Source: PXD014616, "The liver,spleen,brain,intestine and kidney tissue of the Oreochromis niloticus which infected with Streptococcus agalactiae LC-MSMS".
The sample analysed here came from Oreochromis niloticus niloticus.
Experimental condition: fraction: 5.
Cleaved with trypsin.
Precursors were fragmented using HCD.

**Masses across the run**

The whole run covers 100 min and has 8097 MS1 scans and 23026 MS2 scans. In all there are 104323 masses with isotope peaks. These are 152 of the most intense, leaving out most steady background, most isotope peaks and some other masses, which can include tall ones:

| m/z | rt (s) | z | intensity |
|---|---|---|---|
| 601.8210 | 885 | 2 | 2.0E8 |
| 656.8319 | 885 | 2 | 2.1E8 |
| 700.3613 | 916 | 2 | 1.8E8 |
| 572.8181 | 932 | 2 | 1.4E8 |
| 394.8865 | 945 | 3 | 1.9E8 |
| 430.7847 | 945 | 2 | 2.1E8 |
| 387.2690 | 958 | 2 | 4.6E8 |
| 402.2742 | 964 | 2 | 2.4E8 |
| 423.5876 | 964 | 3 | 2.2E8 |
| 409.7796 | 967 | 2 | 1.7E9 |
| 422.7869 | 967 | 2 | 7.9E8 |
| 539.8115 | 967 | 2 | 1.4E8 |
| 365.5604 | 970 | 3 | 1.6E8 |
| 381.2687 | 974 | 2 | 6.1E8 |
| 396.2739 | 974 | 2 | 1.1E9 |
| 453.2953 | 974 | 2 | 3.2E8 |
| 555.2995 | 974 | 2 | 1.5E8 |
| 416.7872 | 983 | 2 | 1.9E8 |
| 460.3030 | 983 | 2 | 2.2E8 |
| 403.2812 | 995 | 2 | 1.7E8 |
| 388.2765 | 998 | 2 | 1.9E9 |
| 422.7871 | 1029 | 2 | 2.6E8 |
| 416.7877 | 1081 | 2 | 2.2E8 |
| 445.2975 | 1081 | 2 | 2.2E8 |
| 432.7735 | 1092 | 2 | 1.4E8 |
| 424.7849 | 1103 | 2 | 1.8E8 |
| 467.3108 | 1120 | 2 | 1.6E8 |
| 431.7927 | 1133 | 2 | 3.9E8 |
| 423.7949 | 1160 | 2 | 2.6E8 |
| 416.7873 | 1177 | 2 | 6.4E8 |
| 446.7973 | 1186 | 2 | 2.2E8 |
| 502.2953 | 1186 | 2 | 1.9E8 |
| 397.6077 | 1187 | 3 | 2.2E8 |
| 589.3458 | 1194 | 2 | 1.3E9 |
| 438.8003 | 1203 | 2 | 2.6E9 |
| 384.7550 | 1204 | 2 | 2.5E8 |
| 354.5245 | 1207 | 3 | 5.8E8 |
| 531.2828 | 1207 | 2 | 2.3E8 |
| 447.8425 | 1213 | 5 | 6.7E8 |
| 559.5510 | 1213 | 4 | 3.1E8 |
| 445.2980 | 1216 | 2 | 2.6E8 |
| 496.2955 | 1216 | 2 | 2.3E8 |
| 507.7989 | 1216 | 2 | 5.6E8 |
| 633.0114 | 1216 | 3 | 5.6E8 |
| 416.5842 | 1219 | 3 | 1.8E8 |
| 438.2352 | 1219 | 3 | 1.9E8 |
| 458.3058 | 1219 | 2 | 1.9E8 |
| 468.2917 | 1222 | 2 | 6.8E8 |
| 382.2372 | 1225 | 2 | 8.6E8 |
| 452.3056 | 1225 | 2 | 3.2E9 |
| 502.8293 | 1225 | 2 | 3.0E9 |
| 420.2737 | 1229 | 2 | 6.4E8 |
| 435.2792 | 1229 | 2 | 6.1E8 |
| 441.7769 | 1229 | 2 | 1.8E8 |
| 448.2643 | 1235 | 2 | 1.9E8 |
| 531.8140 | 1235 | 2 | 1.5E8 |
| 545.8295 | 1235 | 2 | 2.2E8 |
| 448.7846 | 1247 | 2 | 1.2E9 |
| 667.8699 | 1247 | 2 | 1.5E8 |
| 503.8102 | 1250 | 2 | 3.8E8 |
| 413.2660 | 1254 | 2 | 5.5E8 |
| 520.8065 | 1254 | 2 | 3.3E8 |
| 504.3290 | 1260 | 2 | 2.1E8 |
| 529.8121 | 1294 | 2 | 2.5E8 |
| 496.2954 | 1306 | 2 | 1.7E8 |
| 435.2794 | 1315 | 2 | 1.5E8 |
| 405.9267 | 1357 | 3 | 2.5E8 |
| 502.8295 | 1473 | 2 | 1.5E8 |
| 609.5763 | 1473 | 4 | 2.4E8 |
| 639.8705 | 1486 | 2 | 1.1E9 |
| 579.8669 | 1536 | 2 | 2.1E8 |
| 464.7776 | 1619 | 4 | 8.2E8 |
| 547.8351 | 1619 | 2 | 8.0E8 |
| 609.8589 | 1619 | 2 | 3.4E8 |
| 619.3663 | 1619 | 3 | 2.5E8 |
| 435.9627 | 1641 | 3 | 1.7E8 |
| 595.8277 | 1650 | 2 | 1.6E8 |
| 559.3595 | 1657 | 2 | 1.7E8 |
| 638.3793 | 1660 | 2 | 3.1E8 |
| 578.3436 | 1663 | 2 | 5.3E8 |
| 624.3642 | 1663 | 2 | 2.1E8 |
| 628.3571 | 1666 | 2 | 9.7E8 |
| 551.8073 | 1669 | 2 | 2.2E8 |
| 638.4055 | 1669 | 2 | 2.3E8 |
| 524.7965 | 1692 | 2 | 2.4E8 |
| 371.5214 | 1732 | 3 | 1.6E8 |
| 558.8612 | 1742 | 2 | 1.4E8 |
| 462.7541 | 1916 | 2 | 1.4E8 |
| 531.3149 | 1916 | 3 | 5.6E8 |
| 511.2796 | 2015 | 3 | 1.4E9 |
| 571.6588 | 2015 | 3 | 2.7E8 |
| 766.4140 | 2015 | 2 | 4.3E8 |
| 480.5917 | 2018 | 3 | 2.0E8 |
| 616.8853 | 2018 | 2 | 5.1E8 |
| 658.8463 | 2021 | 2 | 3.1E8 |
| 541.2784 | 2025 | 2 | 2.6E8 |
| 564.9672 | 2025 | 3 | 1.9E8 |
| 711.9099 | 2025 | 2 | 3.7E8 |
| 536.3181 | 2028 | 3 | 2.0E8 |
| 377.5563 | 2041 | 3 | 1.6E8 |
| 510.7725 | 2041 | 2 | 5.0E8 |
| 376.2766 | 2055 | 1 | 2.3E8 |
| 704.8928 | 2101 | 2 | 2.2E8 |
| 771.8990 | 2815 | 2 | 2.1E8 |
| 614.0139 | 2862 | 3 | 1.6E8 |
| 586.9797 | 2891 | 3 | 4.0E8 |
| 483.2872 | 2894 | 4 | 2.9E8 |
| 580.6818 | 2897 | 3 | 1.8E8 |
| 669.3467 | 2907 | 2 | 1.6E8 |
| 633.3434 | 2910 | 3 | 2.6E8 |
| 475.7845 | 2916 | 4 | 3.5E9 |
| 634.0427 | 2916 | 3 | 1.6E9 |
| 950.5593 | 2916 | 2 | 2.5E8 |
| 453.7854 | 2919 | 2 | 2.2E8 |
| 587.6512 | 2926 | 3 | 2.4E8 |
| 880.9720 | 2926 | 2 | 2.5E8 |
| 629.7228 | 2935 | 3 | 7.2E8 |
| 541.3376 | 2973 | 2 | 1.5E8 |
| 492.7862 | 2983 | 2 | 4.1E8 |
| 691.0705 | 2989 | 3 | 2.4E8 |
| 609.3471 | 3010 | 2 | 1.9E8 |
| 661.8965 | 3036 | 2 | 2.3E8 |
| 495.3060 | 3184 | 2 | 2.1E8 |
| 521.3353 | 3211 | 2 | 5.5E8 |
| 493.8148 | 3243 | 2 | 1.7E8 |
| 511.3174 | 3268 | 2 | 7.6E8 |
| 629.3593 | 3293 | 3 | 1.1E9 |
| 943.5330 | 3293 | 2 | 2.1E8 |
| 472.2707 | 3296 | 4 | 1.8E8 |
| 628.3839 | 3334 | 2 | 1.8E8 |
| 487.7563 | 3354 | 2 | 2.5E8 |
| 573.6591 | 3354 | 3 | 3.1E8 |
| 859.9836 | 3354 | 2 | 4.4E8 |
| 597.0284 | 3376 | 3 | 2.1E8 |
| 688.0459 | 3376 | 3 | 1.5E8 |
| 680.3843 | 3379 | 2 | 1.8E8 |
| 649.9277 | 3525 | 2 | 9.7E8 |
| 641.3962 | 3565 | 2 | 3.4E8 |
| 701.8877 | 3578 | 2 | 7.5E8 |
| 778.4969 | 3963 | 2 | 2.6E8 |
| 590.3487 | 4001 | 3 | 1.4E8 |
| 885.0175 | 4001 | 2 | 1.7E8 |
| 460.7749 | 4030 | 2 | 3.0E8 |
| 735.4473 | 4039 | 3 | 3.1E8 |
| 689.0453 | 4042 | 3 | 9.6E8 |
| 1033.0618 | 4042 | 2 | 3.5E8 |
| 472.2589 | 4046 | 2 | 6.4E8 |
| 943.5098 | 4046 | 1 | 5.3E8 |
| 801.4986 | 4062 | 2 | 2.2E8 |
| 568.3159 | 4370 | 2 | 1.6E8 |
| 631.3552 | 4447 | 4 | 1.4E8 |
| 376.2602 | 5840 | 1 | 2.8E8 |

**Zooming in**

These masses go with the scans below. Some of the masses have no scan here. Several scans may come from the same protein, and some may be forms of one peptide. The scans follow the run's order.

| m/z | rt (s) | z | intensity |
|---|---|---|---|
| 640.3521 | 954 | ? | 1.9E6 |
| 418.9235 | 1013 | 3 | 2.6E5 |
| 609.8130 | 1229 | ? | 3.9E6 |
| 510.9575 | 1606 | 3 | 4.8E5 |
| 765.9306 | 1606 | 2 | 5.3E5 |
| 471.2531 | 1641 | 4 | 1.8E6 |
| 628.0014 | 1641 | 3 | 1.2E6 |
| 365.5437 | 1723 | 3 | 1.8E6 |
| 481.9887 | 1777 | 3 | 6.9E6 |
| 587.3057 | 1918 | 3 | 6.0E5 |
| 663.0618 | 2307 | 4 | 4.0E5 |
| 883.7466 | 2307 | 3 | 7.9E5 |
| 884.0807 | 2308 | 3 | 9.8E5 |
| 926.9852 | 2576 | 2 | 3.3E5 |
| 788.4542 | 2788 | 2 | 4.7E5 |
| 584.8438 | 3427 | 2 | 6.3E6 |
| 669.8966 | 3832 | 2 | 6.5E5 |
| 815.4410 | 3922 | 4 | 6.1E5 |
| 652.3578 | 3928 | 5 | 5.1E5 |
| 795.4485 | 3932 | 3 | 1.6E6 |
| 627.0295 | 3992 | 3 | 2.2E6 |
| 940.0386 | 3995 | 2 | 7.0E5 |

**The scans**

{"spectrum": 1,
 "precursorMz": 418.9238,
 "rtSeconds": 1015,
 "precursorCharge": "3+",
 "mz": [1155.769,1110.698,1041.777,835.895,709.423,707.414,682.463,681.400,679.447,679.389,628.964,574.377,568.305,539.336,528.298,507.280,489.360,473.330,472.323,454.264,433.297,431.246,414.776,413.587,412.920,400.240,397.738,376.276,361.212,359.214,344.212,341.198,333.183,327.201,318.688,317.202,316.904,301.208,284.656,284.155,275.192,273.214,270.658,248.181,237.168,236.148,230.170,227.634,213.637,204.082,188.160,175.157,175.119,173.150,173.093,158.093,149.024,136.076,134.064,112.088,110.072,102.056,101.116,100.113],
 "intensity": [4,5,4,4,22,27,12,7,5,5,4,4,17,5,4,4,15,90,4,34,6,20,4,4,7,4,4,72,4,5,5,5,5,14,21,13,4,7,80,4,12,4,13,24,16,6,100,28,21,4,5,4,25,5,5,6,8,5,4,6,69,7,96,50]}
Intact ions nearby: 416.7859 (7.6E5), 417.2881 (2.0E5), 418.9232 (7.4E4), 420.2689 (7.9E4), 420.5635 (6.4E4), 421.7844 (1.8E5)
Labelled peaks: y1 (376.276), y2 (473.330), y2²⁺ (237.168), y3 (574.377), b1 (317.202), b2 (454.264), b2²⁺ (227.634), b3 (568.305), b3²⁺ (284.656), b4²⁺ (341.198), b6-H2O²⁺ (431.246), p-H2O³⁺ (412.920), immonium H (110.072), tag ion (230.170)
Leading candidate: (+229.16)-SHNLTPK(+229.16) (prob. 98%)

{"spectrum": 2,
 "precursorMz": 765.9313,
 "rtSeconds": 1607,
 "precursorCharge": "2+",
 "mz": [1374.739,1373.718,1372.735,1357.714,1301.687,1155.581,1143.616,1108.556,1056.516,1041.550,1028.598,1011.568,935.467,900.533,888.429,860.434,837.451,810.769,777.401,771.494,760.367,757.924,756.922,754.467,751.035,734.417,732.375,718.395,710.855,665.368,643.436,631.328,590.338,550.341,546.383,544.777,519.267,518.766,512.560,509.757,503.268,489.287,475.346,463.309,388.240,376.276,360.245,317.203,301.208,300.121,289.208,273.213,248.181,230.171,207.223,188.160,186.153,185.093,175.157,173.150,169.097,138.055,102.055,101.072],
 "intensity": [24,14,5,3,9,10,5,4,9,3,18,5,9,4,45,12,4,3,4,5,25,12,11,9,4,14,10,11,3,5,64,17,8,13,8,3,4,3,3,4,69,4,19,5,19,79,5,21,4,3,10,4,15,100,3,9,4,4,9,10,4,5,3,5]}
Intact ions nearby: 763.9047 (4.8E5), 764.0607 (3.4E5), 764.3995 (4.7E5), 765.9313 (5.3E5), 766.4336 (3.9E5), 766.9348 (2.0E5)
Labelled peaks: y1 (376.276), y2 (475.346), y3 (546.383), y4 (643.436), y5 (771.494), y6 (900.533), y7 (1028.598), y8 (1143.616), b1 (317.203), b2 (388.240), b3 (503.268), b4 (631.328), b5 (760.367), b6 (888.429), b8 (1056.516), b9 (1155.581), y5-NH3 (754.467), y7-NH3 (1011.568), a1 (289.208), a2 (360.245), a5 (732.375), a6 (860.434), p-H2O²⁺ (756.922), int. PA (169.097), immonium Q (101.072), immonium E (102.055), tag ion (230.171)
Leading candidate: (+229.16)-SADQEQPAVK(+229.16) (prob. 99%)

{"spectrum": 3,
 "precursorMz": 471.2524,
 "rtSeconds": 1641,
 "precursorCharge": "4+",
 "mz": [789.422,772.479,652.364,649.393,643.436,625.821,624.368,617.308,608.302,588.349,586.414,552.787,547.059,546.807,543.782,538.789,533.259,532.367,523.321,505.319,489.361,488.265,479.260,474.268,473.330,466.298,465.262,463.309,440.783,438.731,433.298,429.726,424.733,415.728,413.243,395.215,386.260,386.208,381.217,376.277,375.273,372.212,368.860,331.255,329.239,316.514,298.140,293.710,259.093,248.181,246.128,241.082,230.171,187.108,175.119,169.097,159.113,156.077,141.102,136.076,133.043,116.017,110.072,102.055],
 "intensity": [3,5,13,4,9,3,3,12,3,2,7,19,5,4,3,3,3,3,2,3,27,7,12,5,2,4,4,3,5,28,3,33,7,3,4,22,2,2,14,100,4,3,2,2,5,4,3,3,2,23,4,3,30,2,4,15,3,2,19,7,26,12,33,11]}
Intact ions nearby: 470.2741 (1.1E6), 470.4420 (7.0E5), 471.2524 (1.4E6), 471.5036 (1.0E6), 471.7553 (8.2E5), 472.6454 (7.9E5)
Labelled peaks: y1 (376.277), y2 (489.361), y3 (649.393), b1 (329.239), b2 (466.298), b3 (523.321), b4 (652.364), b5 (789.422), b5²⁺ (395.215), b6²⁺ (438.731), b7²⁺ (488.265), b8²⁺ (552.787), b8³⁺ (368.860), b9²⁺ (617.308), b5-H2O²⁺ (386.208), b6-H2O²⁺ (429.726), b7-H2O²⁺ (479.260), b8-H2O²⁺ (543.782), b9-H2O²⁺ (608.302), a4 (624.368), int. SV-CO (159.113), int. SV-H2O (169.097), int. SV (187.108), int. EE-H2O (241.082), int. EE (259.093), immonium E (102.055), immonium H (110.072), immonium C(cam) (133.043), tag ion (230.171)
Leading candidate: (+229.16)-VHGEHSVEEC(+57.02)IK(+229.16) (prob. 99%)

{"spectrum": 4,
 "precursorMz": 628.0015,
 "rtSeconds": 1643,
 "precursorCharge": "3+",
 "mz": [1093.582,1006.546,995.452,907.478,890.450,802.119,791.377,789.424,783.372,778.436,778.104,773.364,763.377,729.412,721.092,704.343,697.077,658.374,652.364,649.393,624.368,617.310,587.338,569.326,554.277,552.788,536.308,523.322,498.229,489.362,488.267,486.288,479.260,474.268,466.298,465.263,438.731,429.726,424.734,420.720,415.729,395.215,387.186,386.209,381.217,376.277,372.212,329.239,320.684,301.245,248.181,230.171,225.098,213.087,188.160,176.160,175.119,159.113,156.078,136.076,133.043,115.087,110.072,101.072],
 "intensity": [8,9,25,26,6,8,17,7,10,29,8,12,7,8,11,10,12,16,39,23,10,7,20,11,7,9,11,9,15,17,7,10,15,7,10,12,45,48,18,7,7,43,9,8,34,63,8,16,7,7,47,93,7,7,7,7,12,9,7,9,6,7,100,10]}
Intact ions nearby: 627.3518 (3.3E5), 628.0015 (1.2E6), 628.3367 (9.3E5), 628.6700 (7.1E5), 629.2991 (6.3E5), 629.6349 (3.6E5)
The same neutral mass as scan 3, at another charge and at about the same time. Shared peaks include that scan's b5²⁺, b6²⁺, b7²⁺, b8²⁺, b9²⁺, y1, y2 and y3.
Labelled peaks: y1 (376.277), y2 (489.362), y3 (649.393), y4 (778.436), y5 (907.478), y6 (1006.546), y7 (1093.582), b1 (329.239), b2 (466.298), b3 (523.322), b4 (652.364), b5 (789.424), b5²⁺ (395.215), b6²⁺ (438.731), b7²⁺ (488.267), b8²⁺ (552.788), b9²⁺ (617.310), y5-NH3 (890.450), b5-H2O²⁺ (386.209), b6-H2O²⁺ (429.726), b7-H2O²⁺ (479.260), a1 (301.245), a4 (624.368), int. HS (225.098), immonium H (110.072), immonium C(cam) (133.043), tag ion (230.171)
Leading candidate: (+229.16)-VHGEHSVEEC(+57.02)IK(+229.16) (prob. 99%)

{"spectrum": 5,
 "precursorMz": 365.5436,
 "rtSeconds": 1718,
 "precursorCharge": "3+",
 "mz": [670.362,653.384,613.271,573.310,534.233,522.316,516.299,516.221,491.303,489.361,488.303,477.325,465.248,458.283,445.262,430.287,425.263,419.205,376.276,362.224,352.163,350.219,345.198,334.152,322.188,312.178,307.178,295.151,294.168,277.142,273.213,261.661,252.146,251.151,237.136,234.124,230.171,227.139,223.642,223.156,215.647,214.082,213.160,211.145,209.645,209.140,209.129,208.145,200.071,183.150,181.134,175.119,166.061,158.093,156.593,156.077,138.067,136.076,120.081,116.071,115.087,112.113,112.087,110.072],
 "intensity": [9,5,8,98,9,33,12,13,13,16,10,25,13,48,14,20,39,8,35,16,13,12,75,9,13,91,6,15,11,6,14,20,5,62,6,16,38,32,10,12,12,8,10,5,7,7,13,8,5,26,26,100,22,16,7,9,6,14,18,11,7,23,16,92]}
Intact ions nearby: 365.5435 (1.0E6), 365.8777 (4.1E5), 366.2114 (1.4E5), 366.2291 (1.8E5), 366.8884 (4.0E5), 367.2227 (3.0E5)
Labelled peaks: y1 (175.119), y2 (312.178), y2²⁺ (156.593), y3 (425.263), y4 (522.316), y4²⁺ (261.661), b1 (345.198), b2 (458.283), b3 (573.310), b4 (670.362), y1-NH3 (158.093), y2-H2O (294.168), y2-NH3 (295.151), a2 (430.287), int. PI-CO (183.150), int. PI (211.145), int. IH-CO (223.156), int. IH (251.151), immonium H (110.072), immonium R-NH3 (112.087), tag ion (230.171)
Leading candidate: (+229.16)-DIDPIHR (prob. 99%)

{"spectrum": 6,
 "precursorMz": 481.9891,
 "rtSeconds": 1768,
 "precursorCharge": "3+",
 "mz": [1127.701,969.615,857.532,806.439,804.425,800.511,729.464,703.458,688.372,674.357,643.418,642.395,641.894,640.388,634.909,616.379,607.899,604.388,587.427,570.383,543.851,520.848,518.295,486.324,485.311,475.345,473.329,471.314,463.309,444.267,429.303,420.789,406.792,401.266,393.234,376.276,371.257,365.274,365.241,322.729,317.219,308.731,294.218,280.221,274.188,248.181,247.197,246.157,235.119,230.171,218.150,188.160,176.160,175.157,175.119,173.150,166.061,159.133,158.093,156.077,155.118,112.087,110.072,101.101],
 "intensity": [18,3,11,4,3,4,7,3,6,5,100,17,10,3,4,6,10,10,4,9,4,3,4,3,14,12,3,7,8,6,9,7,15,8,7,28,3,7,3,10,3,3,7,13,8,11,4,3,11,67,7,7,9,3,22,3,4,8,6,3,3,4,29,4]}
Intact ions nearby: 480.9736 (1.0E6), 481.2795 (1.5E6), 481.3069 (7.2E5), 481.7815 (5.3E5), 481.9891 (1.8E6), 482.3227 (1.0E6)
Labelled peaks: y1 (376.276), y2 (475.345), y3 (604.388), y4 (703.458), y5 (800.511), y6 (857.532), b1 (587.427), b1²⁺ (294.218), b2²⁺ (322.729), b3²⁺ (371.257), b4²⁺ (420.789), b5 (969.615), b5²⁺ (485.311), tag ion (230.171)
Leading candidate: (+229.16)-K(+229.16)GPVEVK(+229.16) (prob. 99%)

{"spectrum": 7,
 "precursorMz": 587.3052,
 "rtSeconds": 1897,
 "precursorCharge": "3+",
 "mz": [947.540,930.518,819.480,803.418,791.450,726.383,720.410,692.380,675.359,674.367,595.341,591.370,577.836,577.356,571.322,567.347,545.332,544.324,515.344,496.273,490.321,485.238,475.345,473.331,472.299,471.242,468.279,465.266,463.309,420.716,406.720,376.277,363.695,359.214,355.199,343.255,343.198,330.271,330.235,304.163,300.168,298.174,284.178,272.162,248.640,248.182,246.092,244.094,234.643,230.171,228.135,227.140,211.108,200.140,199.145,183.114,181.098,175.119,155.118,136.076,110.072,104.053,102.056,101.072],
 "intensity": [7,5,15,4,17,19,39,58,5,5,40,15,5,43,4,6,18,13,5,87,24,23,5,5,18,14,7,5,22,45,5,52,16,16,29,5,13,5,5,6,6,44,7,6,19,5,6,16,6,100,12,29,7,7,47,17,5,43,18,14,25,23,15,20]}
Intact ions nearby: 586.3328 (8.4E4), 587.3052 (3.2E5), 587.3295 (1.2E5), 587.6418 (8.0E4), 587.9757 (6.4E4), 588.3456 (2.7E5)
Labelled peaks: y1 (376.277), y2 (490.321), y3 (577.356), y4 (692.380), y5 (791.450), b1 (359.214), b2 (496.273), b2²⁺ (248.640), b3 (595.341), b3²⁺ (298.174), b4 (726.383), b4²⁺ (363.695), b5²⁺ (420.716), b6²⁺ (485.238), y4-H2O (674.367), y4-NH3 (675.359), a2 (468.279), a3 (567.347), int. NE (244.094), int. MN (246.092), immonium E (102.056), immonium M (104.053), immonium H (110.072), tag ion (230.171)
Leading candidate: (+229.16)-EHVMNEVDSNK(+229.16) (prob. 99%)

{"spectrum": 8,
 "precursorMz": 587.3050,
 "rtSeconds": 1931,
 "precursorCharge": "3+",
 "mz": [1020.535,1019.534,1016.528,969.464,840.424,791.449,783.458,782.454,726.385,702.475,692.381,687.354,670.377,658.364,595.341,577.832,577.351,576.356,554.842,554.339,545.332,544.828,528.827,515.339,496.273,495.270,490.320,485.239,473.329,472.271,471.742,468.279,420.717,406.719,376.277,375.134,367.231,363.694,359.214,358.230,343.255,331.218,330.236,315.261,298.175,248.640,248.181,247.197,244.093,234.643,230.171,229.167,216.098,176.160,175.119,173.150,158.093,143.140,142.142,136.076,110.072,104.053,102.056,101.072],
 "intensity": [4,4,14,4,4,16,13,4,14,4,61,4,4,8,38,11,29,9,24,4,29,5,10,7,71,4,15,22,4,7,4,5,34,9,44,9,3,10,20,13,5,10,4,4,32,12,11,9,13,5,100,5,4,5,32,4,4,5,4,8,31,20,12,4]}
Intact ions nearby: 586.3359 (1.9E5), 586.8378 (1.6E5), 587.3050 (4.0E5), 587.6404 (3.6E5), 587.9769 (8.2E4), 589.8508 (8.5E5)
Same precursor as scan 7. Recurring here: scan 7's b4²⁺, b5²⁺, b6²⁺, y1, y2, y3, y4 and y5.
Labelled peaks: y1 (376.277), y2 (490.320), y3 (577.351), y4 (692.381), y5 (791.449), b1 (359.214), b2 (496.273), b2²⁺ (248.640), b3 (595.341), b3²⁺ (298.175), b4 (726.385), b4²⁺ (363.694), b5 (840.424), b5²⁺ (420.717), b6 (969.464), b6²⁺ (485.239), y7-H2O (1016.528), a1 (331.218), a2 (468.279), int. NE-CO (216.098), int. NE (244.093), int. MNE (375.134), immonium E (102.056), immonium M (104.053), immonium H (110.072), tag ion (230.171)
Leading candidate: (+229.16)-EHVMNEVDSNK(+229.16) (prob. 99%)

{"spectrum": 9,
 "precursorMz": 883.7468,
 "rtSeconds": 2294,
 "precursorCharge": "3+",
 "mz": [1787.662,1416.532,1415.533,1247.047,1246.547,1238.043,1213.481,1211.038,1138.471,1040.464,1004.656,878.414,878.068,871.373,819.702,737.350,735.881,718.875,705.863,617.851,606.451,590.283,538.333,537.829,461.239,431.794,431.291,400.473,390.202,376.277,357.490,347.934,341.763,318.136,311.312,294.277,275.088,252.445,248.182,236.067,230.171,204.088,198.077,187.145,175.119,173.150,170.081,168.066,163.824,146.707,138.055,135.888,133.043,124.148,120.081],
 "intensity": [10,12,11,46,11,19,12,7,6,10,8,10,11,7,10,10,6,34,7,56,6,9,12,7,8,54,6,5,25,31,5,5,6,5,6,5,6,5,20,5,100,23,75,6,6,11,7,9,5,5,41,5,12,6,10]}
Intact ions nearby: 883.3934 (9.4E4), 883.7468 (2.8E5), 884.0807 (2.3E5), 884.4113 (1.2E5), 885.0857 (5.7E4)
Labelled peaks: y1 (376.277), y3²⁺ (431.794), y5²⁺ (537.829), y6²⁺ (617.851), y8²⁺ (718.875), b1 (390.202), b2 (461.239), b3 (590.283), b4 (737.350), b8 (1213.481), b10 (1415.533), b13 (1787.662), p-NH3³⁺ (878.068), immonium F (120.081), immonium C(cam) (133.043), tag ion (230.171), b10 13C (1416.532)
Leading candidate: (+229.16)-C(+57.02)AEFC(+57.02)SNDSDC(+57.02)PDK(+229.16)EK(+229.16) (prob. 95%)

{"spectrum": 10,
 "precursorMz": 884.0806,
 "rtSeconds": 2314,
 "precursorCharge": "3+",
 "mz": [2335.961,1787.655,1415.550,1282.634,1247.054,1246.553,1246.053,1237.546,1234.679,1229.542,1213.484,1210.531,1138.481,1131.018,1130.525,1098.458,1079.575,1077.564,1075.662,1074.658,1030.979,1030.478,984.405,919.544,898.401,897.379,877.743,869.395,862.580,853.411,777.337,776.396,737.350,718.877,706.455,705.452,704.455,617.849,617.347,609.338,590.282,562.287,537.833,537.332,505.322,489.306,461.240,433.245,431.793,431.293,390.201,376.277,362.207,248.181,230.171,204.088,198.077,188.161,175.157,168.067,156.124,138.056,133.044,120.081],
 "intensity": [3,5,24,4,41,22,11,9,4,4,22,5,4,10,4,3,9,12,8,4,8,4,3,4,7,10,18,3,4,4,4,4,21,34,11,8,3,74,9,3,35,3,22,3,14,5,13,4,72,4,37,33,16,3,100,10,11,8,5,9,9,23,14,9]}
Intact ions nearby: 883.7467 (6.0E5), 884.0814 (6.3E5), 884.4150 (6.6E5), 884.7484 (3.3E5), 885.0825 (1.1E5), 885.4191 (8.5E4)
Labelled peaks: y1 (376.277), y2 (505.322), y3 (862.580), y3²⁺ (431.793), y4²⁺ (489.306), y5 (1074.658), y5²⁺ (537.833), y6 (1234.679), y6²⁺ (617.849), y8²⁺ (718.877), y9²⁺ (776.396), y13²⁺ (1030.478), y15²⁺ (1130.525), b1 (390.201), b2 (461.240), b3 (590.282), b4 (737.350), b5 (897.379), b6 (984.405), b7 (1098.458), b8 (1213.484), b10 (1415.550), b13 (1787.655), y6-NH3²⁺ (609.338), a1 (362.207), a2 (433.245), a3 (562.287), p-H2O³⁺ (877.743), immonium F (120.081), immonium C(cam) (133.044), tag ion (230.171), y13²⁺ 13C (1030.979), y5 13C (1075.662), y15²⁺ 13C (1131.018)
Leading candidate: (+229.16)-C(+57.02)AEFC(+57.02)SNDSDC(+57.02)PDK(+229.16)EK(+229.16) selected as M+1 (prob. 99%)

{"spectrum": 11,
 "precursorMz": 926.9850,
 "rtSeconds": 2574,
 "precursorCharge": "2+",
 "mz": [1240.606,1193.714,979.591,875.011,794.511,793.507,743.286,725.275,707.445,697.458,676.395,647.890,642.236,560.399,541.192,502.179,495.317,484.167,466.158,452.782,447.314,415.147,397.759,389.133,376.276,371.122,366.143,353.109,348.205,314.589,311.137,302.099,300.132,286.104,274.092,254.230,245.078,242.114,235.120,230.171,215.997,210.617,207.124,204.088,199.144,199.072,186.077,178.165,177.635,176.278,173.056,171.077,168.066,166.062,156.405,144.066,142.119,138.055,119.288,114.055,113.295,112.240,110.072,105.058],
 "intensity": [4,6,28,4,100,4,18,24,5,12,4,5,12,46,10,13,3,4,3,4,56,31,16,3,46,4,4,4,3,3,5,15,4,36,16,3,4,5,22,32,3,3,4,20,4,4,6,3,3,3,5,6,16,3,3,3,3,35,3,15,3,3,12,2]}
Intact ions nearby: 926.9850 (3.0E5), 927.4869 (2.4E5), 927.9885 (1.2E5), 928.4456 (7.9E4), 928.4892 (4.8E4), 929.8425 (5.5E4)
Labelled peaks: y1 (376.276), y2 (447.314), y3 (560.399), y4 (697.458), y5 (794.511), y7 (979.591), y9 (1193.714), y10²⁺ (647.890), y11²⁺ (676.395), b1 (114.055), b2 (171.077), b3 (286.104), b4 (415.147), b5 (502.179), b5-H2O (484.167), b6-H2O (541.192), b7-H2O (642.236), b8-H2O (743.286), int. GD (173.056), int. PH-CO (207.124), int. PH (235.120), int. DE (245.078), int. GDE (302.099), int. PHL (348.205), int. GDES (389.133), immonium H (110.072), tag ion (230.171)
Leading candidate: (+42.01)-AGDESGTTLGQPHLAK(+229.16) (prob. 99%)

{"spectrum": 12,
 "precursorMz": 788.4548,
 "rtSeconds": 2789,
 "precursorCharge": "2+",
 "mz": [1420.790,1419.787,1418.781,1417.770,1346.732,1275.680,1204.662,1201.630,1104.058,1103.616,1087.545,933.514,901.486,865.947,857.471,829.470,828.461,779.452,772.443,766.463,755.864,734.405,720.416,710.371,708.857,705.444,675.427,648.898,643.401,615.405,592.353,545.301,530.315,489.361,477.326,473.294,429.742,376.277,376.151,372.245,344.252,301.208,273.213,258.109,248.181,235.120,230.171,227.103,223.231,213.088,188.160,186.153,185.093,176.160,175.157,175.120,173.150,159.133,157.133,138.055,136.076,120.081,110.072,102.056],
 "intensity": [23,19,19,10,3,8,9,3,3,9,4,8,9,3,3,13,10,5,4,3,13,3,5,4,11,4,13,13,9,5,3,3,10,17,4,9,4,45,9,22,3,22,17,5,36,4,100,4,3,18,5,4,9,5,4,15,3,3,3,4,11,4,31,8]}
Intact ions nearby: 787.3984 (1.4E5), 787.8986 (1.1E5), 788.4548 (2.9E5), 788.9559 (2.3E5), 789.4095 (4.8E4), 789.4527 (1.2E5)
Labelled peaks: y1 (376.277), y2 (489.361), y4 (675.427), y6 (933.514), y8 (1103.616), y9 (1204.662), b1 (301.208), b2 (372.245), b3 (473.294), b4 (530.315), b5 (643.401), b6 (772.443), b7 (901.486), b9 (1087.545), a1 (273.213), a2 (344.252), a5 (615.405), p-H2O²⁺ (779.452), immonium E (102.056), tag ion (230.171)
Leading candidate: (+229.16)-AATGIEEGELK(+229.16) (prob. 99%)

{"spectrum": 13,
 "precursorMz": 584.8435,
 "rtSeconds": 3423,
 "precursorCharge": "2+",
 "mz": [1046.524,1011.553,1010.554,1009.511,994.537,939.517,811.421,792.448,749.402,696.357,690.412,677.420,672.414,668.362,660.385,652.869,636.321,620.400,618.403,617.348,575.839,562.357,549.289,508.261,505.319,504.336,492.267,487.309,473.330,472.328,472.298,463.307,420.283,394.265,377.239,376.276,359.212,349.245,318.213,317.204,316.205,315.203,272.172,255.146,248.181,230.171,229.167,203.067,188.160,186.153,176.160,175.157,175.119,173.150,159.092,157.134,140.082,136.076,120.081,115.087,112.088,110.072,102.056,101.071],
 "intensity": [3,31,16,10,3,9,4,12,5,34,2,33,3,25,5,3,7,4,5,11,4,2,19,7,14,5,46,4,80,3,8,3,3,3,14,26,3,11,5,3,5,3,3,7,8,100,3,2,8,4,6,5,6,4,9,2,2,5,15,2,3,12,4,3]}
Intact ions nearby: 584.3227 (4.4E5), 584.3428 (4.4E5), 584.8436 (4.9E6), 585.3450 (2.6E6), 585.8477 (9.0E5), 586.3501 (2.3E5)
Labelled peaks: -
Leading candidate: unassigned

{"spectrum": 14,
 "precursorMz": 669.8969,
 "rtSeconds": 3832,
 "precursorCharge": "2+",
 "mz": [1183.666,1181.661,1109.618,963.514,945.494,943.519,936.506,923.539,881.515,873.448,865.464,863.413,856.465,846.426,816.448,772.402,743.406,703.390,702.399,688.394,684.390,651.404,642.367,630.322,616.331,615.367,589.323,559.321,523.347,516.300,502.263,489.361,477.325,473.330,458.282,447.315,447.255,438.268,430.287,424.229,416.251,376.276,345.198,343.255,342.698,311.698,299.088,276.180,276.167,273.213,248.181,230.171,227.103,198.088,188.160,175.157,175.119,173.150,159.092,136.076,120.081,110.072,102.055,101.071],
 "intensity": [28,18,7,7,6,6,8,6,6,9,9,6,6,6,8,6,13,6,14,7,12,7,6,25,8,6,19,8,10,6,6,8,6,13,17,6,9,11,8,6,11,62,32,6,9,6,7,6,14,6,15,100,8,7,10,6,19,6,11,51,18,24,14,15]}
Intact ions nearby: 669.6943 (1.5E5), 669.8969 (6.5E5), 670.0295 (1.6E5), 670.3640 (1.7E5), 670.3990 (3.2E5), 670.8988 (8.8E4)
Labelled peaks: y1 (376.276), y2 (523.347), y3 (651.404), y5 (881.515), b1 (345.198), b2 (458.282), b3 (589.323), b4 (688.394), b5 (816.448), b6 (963.514), a2 (430.287), immonium Q (101.071), immonium F (120.081), tag ion (230.171)
Leading candidate: (+229.16)-DIMVQFK(+229.16) (prob. 99%)

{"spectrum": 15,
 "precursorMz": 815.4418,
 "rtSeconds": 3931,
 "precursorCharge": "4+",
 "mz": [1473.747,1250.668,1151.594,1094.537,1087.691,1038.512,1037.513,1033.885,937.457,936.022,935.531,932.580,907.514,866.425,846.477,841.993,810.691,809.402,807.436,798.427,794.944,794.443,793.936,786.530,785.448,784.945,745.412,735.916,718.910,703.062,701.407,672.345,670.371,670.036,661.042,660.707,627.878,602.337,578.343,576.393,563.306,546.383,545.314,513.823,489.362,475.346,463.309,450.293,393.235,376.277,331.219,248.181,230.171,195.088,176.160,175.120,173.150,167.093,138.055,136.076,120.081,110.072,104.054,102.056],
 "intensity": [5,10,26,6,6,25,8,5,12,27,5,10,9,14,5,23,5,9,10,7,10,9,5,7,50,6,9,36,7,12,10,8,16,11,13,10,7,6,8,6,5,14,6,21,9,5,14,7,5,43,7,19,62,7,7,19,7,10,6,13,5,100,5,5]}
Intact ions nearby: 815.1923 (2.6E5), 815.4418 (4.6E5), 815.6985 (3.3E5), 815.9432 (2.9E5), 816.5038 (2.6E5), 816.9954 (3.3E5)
Labelled peaks: y1 (175.120), y6 (672.345), y7 (809.402), y8 (866.425), y9 (937.457), y10 (1038.512), y11 (1151.594), y12 (1250.668), b6²⁺ (513.823), b7²⁺ (578.343), b8²⁺ (627.878), b10²⁺ (735.916), b11²⁺ (785.448), b12²⁺ (841.993), b13²⁺ (907.514), b14²⁺ (936.022), b15³⁺ (670.036), b16³⁺ (703.062), p-H2O⁴⁺ (810.691), int. GH-CO (167.093), int. GH (195.088), immonium E (102.056), immonium M (104.054), immonium H (110.072), tag ion (230.171), b15³⁺ 13C (670.371)
Leading candidate: (+229.16)-AGVK(+229.16)PDEVSEVIMGHVLTAGHGQNPTR selected as M+1 (prob. 99%)

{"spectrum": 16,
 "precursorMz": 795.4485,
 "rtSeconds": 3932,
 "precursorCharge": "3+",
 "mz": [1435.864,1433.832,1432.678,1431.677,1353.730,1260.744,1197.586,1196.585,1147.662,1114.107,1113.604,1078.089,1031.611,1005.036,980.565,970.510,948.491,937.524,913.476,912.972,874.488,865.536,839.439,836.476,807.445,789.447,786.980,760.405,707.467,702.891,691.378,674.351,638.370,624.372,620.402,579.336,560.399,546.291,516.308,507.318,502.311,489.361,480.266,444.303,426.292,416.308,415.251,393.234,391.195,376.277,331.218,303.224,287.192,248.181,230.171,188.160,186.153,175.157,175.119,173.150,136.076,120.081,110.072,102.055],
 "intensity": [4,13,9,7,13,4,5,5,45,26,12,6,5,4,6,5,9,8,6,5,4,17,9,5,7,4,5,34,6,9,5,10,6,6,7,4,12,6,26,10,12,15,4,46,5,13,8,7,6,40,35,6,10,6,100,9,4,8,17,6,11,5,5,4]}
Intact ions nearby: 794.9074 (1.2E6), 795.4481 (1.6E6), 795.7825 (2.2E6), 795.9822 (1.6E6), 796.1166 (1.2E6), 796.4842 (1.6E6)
Labelled peaks: y1 (376.277), y2 (489.361), y3 (560.399), y4 (707.467), y6 (865.536), y7 (980.565), y10 (1353.730), b1 (287.192), b2 (415.251), b3 (546.291), b4 (674.351), b5 (1031.611), b5²⁺ (516.308), b7²⁺ (638.370), b8²⁺ (702.891), b9²⁺ (760.405), b11²⁺ (839.439), b12²⁺ (912.972), b13²⁺ (948.491), b14²⁺ (1005.036), p-H2O³⁺ (789.447), immonium E (102.055), immonium F (120.081), tag ion (230.171), b12²⁺ 13C (913.476)
Leading candidate: (+229.16)-GQMQK(+229.16)PFEDASFALK(+229.16) (prob. 99%)

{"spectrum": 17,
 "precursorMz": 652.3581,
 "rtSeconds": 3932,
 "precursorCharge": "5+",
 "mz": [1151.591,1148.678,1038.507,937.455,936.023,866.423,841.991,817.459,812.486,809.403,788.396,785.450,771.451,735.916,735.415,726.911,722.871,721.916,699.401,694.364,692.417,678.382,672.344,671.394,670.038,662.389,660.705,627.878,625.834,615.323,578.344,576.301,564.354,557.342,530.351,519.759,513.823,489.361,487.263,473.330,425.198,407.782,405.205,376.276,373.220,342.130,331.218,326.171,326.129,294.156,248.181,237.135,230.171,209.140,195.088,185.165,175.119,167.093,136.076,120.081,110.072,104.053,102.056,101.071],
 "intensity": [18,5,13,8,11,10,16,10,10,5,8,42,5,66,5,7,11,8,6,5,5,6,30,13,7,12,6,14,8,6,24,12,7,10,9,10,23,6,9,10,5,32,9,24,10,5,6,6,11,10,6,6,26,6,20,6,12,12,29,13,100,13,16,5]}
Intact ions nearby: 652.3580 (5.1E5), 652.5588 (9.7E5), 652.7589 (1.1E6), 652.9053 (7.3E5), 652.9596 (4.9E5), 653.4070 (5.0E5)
Labelled peaks: y1 (175.119), y3 (373.220), y4 (487.263), y5 (615.323), y6 (672.344), y7 (809.403), y7²⁺ (405.205), y8 (866.423), y9 (937.455), y10 (1038.507), y10²⁺ (519.759), y11 (1151.591), y11²⁺ (576.301), y12²⁺ (625.834), y13²⁺ (694.364), y14²⁺ (722.871), y15²⁺ (788.396), b4²⁺ (407.782), b6²⁺ (513.823), b7²⁺ (578.344), b8²⁺ (627.878), b9²⁺ (671.394), b10²⁺ (735.916), b11²⁺ (785.450), b12²⁺ (841.991), b14²⁺ (936.023), b15³⁺ (670.038), b9-H2O²⁺ (662.389), b10-H2O²⁺ (726.911), int. GH-CO (167.093), int. GH (195.088), int. HV-CO (209.140), int. HV (237.135), int. GHV (294.156), int. MGH (326.129), int. PDE (342.130), int. MGHV (425.198), immonium Q (101.071), immonium E (102.056), immonium M (104.053), immonium H (110.072), tag ion (230.171)
Leading candidate: (+229.16)-AGVK(+229.16)PDEVSEVIMGHVLTAGHGQNPTR (prob. 99%)

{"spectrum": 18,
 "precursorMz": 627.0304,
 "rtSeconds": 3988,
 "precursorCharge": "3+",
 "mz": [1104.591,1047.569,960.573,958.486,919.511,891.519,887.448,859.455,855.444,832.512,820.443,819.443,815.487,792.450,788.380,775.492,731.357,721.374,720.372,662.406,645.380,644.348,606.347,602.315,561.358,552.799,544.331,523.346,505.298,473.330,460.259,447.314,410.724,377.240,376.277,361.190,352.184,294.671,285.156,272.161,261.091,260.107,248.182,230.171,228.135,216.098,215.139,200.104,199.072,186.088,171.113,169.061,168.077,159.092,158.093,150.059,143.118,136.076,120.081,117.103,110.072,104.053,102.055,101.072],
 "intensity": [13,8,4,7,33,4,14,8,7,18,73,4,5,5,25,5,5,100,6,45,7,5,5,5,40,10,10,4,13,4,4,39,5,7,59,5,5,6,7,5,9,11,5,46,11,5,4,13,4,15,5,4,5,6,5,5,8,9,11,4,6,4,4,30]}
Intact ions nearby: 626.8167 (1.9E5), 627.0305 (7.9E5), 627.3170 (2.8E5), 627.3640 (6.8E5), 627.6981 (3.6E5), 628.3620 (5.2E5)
Labelled peaks: y1 (376.277), y2 (447.314), y3 (561.358), y4 (662.406), y5 (775.492), y6 (832.512), y7 (960.573), b1 (377.240), b2 (505.298), b3 (606.347), b4 (721.374), b5 (820.443), b6 (919.511), b7 (1047.569), b8 (1104.591), y3-NH3 (544.331), y4-NH3 (645.380), y6-NH3 (815.487), a5 (792.450), a6 (891.519), int. GL-CO (143.118), int. QG-CO (158.093), int. GL (171.113), int. QG (186.088), int. LT (215.139), int. TN (216.098), int. VQ (228.135), int. GLT (272.161), int. VQG (285.156), immonium Q (101.072), immonium F (120.081), tag ion (230.171)
Leading candidate: (+229.16)-FQTDVVQGLTNAK(+229.16) (prob. 99%)

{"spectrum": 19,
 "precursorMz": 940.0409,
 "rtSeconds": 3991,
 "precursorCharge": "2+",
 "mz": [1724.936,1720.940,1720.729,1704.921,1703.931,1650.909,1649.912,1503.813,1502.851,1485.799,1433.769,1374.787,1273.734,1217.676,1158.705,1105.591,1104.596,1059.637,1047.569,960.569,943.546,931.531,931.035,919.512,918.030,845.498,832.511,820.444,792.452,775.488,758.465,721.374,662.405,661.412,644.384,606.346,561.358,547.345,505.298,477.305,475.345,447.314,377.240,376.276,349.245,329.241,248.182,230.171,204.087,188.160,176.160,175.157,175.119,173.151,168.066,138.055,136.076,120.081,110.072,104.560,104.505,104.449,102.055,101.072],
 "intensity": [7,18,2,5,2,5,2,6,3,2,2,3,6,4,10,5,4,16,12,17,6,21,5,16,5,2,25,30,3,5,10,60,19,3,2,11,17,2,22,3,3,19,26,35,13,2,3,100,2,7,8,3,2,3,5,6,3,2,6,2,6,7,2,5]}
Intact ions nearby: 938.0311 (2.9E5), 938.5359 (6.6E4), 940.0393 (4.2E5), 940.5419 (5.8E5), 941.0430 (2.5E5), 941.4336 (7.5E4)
Same neutral mass as scan 18, in a different charge state and at about the same time. The peaks in common include scan 18's b8, y1, y2, y3, y4, y5, y6 and y7.
Labelled peaks: y1 (376.276), y2 (447.314), y3 (561.358), y4 (662.405), y5 (775.488), y6 (832.511), y7 (960.569), y8 (1059.637), y9 (1158.705), y10 (1273.734), y11 (1374.787), y12 (1502.851), b1 (377.240), b2 (505.298), b3 (606.346), b4 (721.374), b5 (820.444), b6 (919.512), b7 (1047.569), b8 (1104.596), b9 (1217.676), b12 (1503.813), y5-NH3 (758.465), y7-NH3 (943.546), b12-H2O (1485.799), a1 (349.245), a2 (477.305), a5 (792.452), p-H2O²⁺ (931.035), p-NH3²⁺ (931.531), immonium Q (101.072), immonium F (120.081), tag ion (230.171), b8 13C (1105.591)
Leading candidate: (+229.16)-FQTDVVQGLTNAK(+229.16) (prob. 99%)

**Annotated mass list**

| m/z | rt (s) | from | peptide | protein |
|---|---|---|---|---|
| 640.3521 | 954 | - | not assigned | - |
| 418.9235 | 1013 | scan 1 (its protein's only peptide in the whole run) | (+229.16)-SHNLTPK(+229.16) | VPS9D1 (rests on one peptide) |
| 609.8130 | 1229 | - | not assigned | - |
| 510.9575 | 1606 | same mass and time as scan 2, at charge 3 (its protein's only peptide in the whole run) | (+229.16)-SADQEQPAVK(+229.16) | RIOX2 (rests on one peptide) |
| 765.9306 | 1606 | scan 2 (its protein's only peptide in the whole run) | (+229.16)-SADQEQPAVK(+229.16) | RIOX2 (rests on one peptide) |
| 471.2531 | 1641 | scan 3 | (+229.16)-VHGEHSVEEC(+57.02)IK(+229.16) | TARS1 |
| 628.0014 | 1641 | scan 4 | (+229.16)-VHGEHSVEEC(+57.02)IK(+229.16) | TARS1 |
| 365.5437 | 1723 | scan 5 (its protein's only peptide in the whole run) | (+229.16)-DIDPIHR | PHKB (rests on one peptide) |
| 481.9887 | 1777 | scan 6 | (+229.16)-K(+229.16)GPVEVK(+229.16) | ACAT2 |
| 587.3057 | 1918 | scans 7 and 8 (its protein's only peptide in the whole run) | (+229.16)-EHVMNEVDSNK(+229.16) | NUCB2 (rests on one peptide) |
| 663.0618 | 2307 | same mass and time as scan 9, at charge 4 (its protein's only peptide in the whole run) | (+229.16)-C(+57.02)AEFC(+57.02)SNDSDC(+57.02)PDK(+229.16)EK(+229.16) | wfdc2 (rests on one peptide) |
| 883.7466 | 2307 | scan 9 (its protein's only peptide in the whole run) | (+229.16)-C(+57.02)AEFC(+57.02)SNDSDC(+57.02)PDK(+229.16)EK(+229.16) | wfdc2 (rests on one peptide) |
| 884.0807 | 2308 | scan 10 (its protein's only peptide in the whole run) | (+229.16)-C(+57.02)AEFC(+57.02)SNDSDC(+57.02)PDK(+229.16)EK(+229.16) selected as M+1 | wfdc2 (rests on one peptide) |
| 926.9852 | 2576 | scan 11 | (+42.01)-AGDESGTTLGQPHLAK(+229.16) | EIF2S3B |
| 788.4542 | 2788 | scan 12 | (+229.16)-AATGIEEGELK(+229.16) | a variant or close relative of CUL4B |
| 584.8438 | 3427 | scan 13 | not assigned | - |
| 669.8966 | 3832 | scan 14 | (+229.16)-DIMVQFK(+229.16) | CUL4B |
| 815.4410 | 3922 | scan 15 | (+229.16)-AGVK(+229.16)PDEVSEVIMGHVLTAGHGQNPTR selected as M+1 | ACAT2 |
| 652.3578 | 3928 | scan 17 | (+229.16)-AGVK(+229.16)PDEVSEVIMGHVLTAGHGQNPTR | ACAT2 |
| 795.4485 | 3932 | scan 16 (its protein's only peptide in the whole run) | (+229.16)-GQMQK(+229.16)PFEDASFALK(+229.16) | PIN1 (rests on one peptide) |
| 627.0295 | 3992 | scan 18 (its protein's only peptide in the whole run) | (+229.16)-FQTDVVQGLTNAK(+229.16) | atp1a3b (rests on one peptide) |
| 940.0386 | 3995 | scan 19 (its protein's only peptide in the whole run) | (+229.16)-FQTDVVQGLTNAK(+229.16) | atp1a3b (rests on one peptide) |

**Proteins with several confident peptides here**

- Scans 6, 15 and 17: 2 peptides of Acetyl-CoA acetyltransferase 2 (ACAT2, A0A669B2S6). These scans cover residues 50-76 and 216-222 of its 402 residues.
- Scans 12 and 14: 2 peptides of Cullin-4B (CUL4B, A0A669B844) or of its close relatives.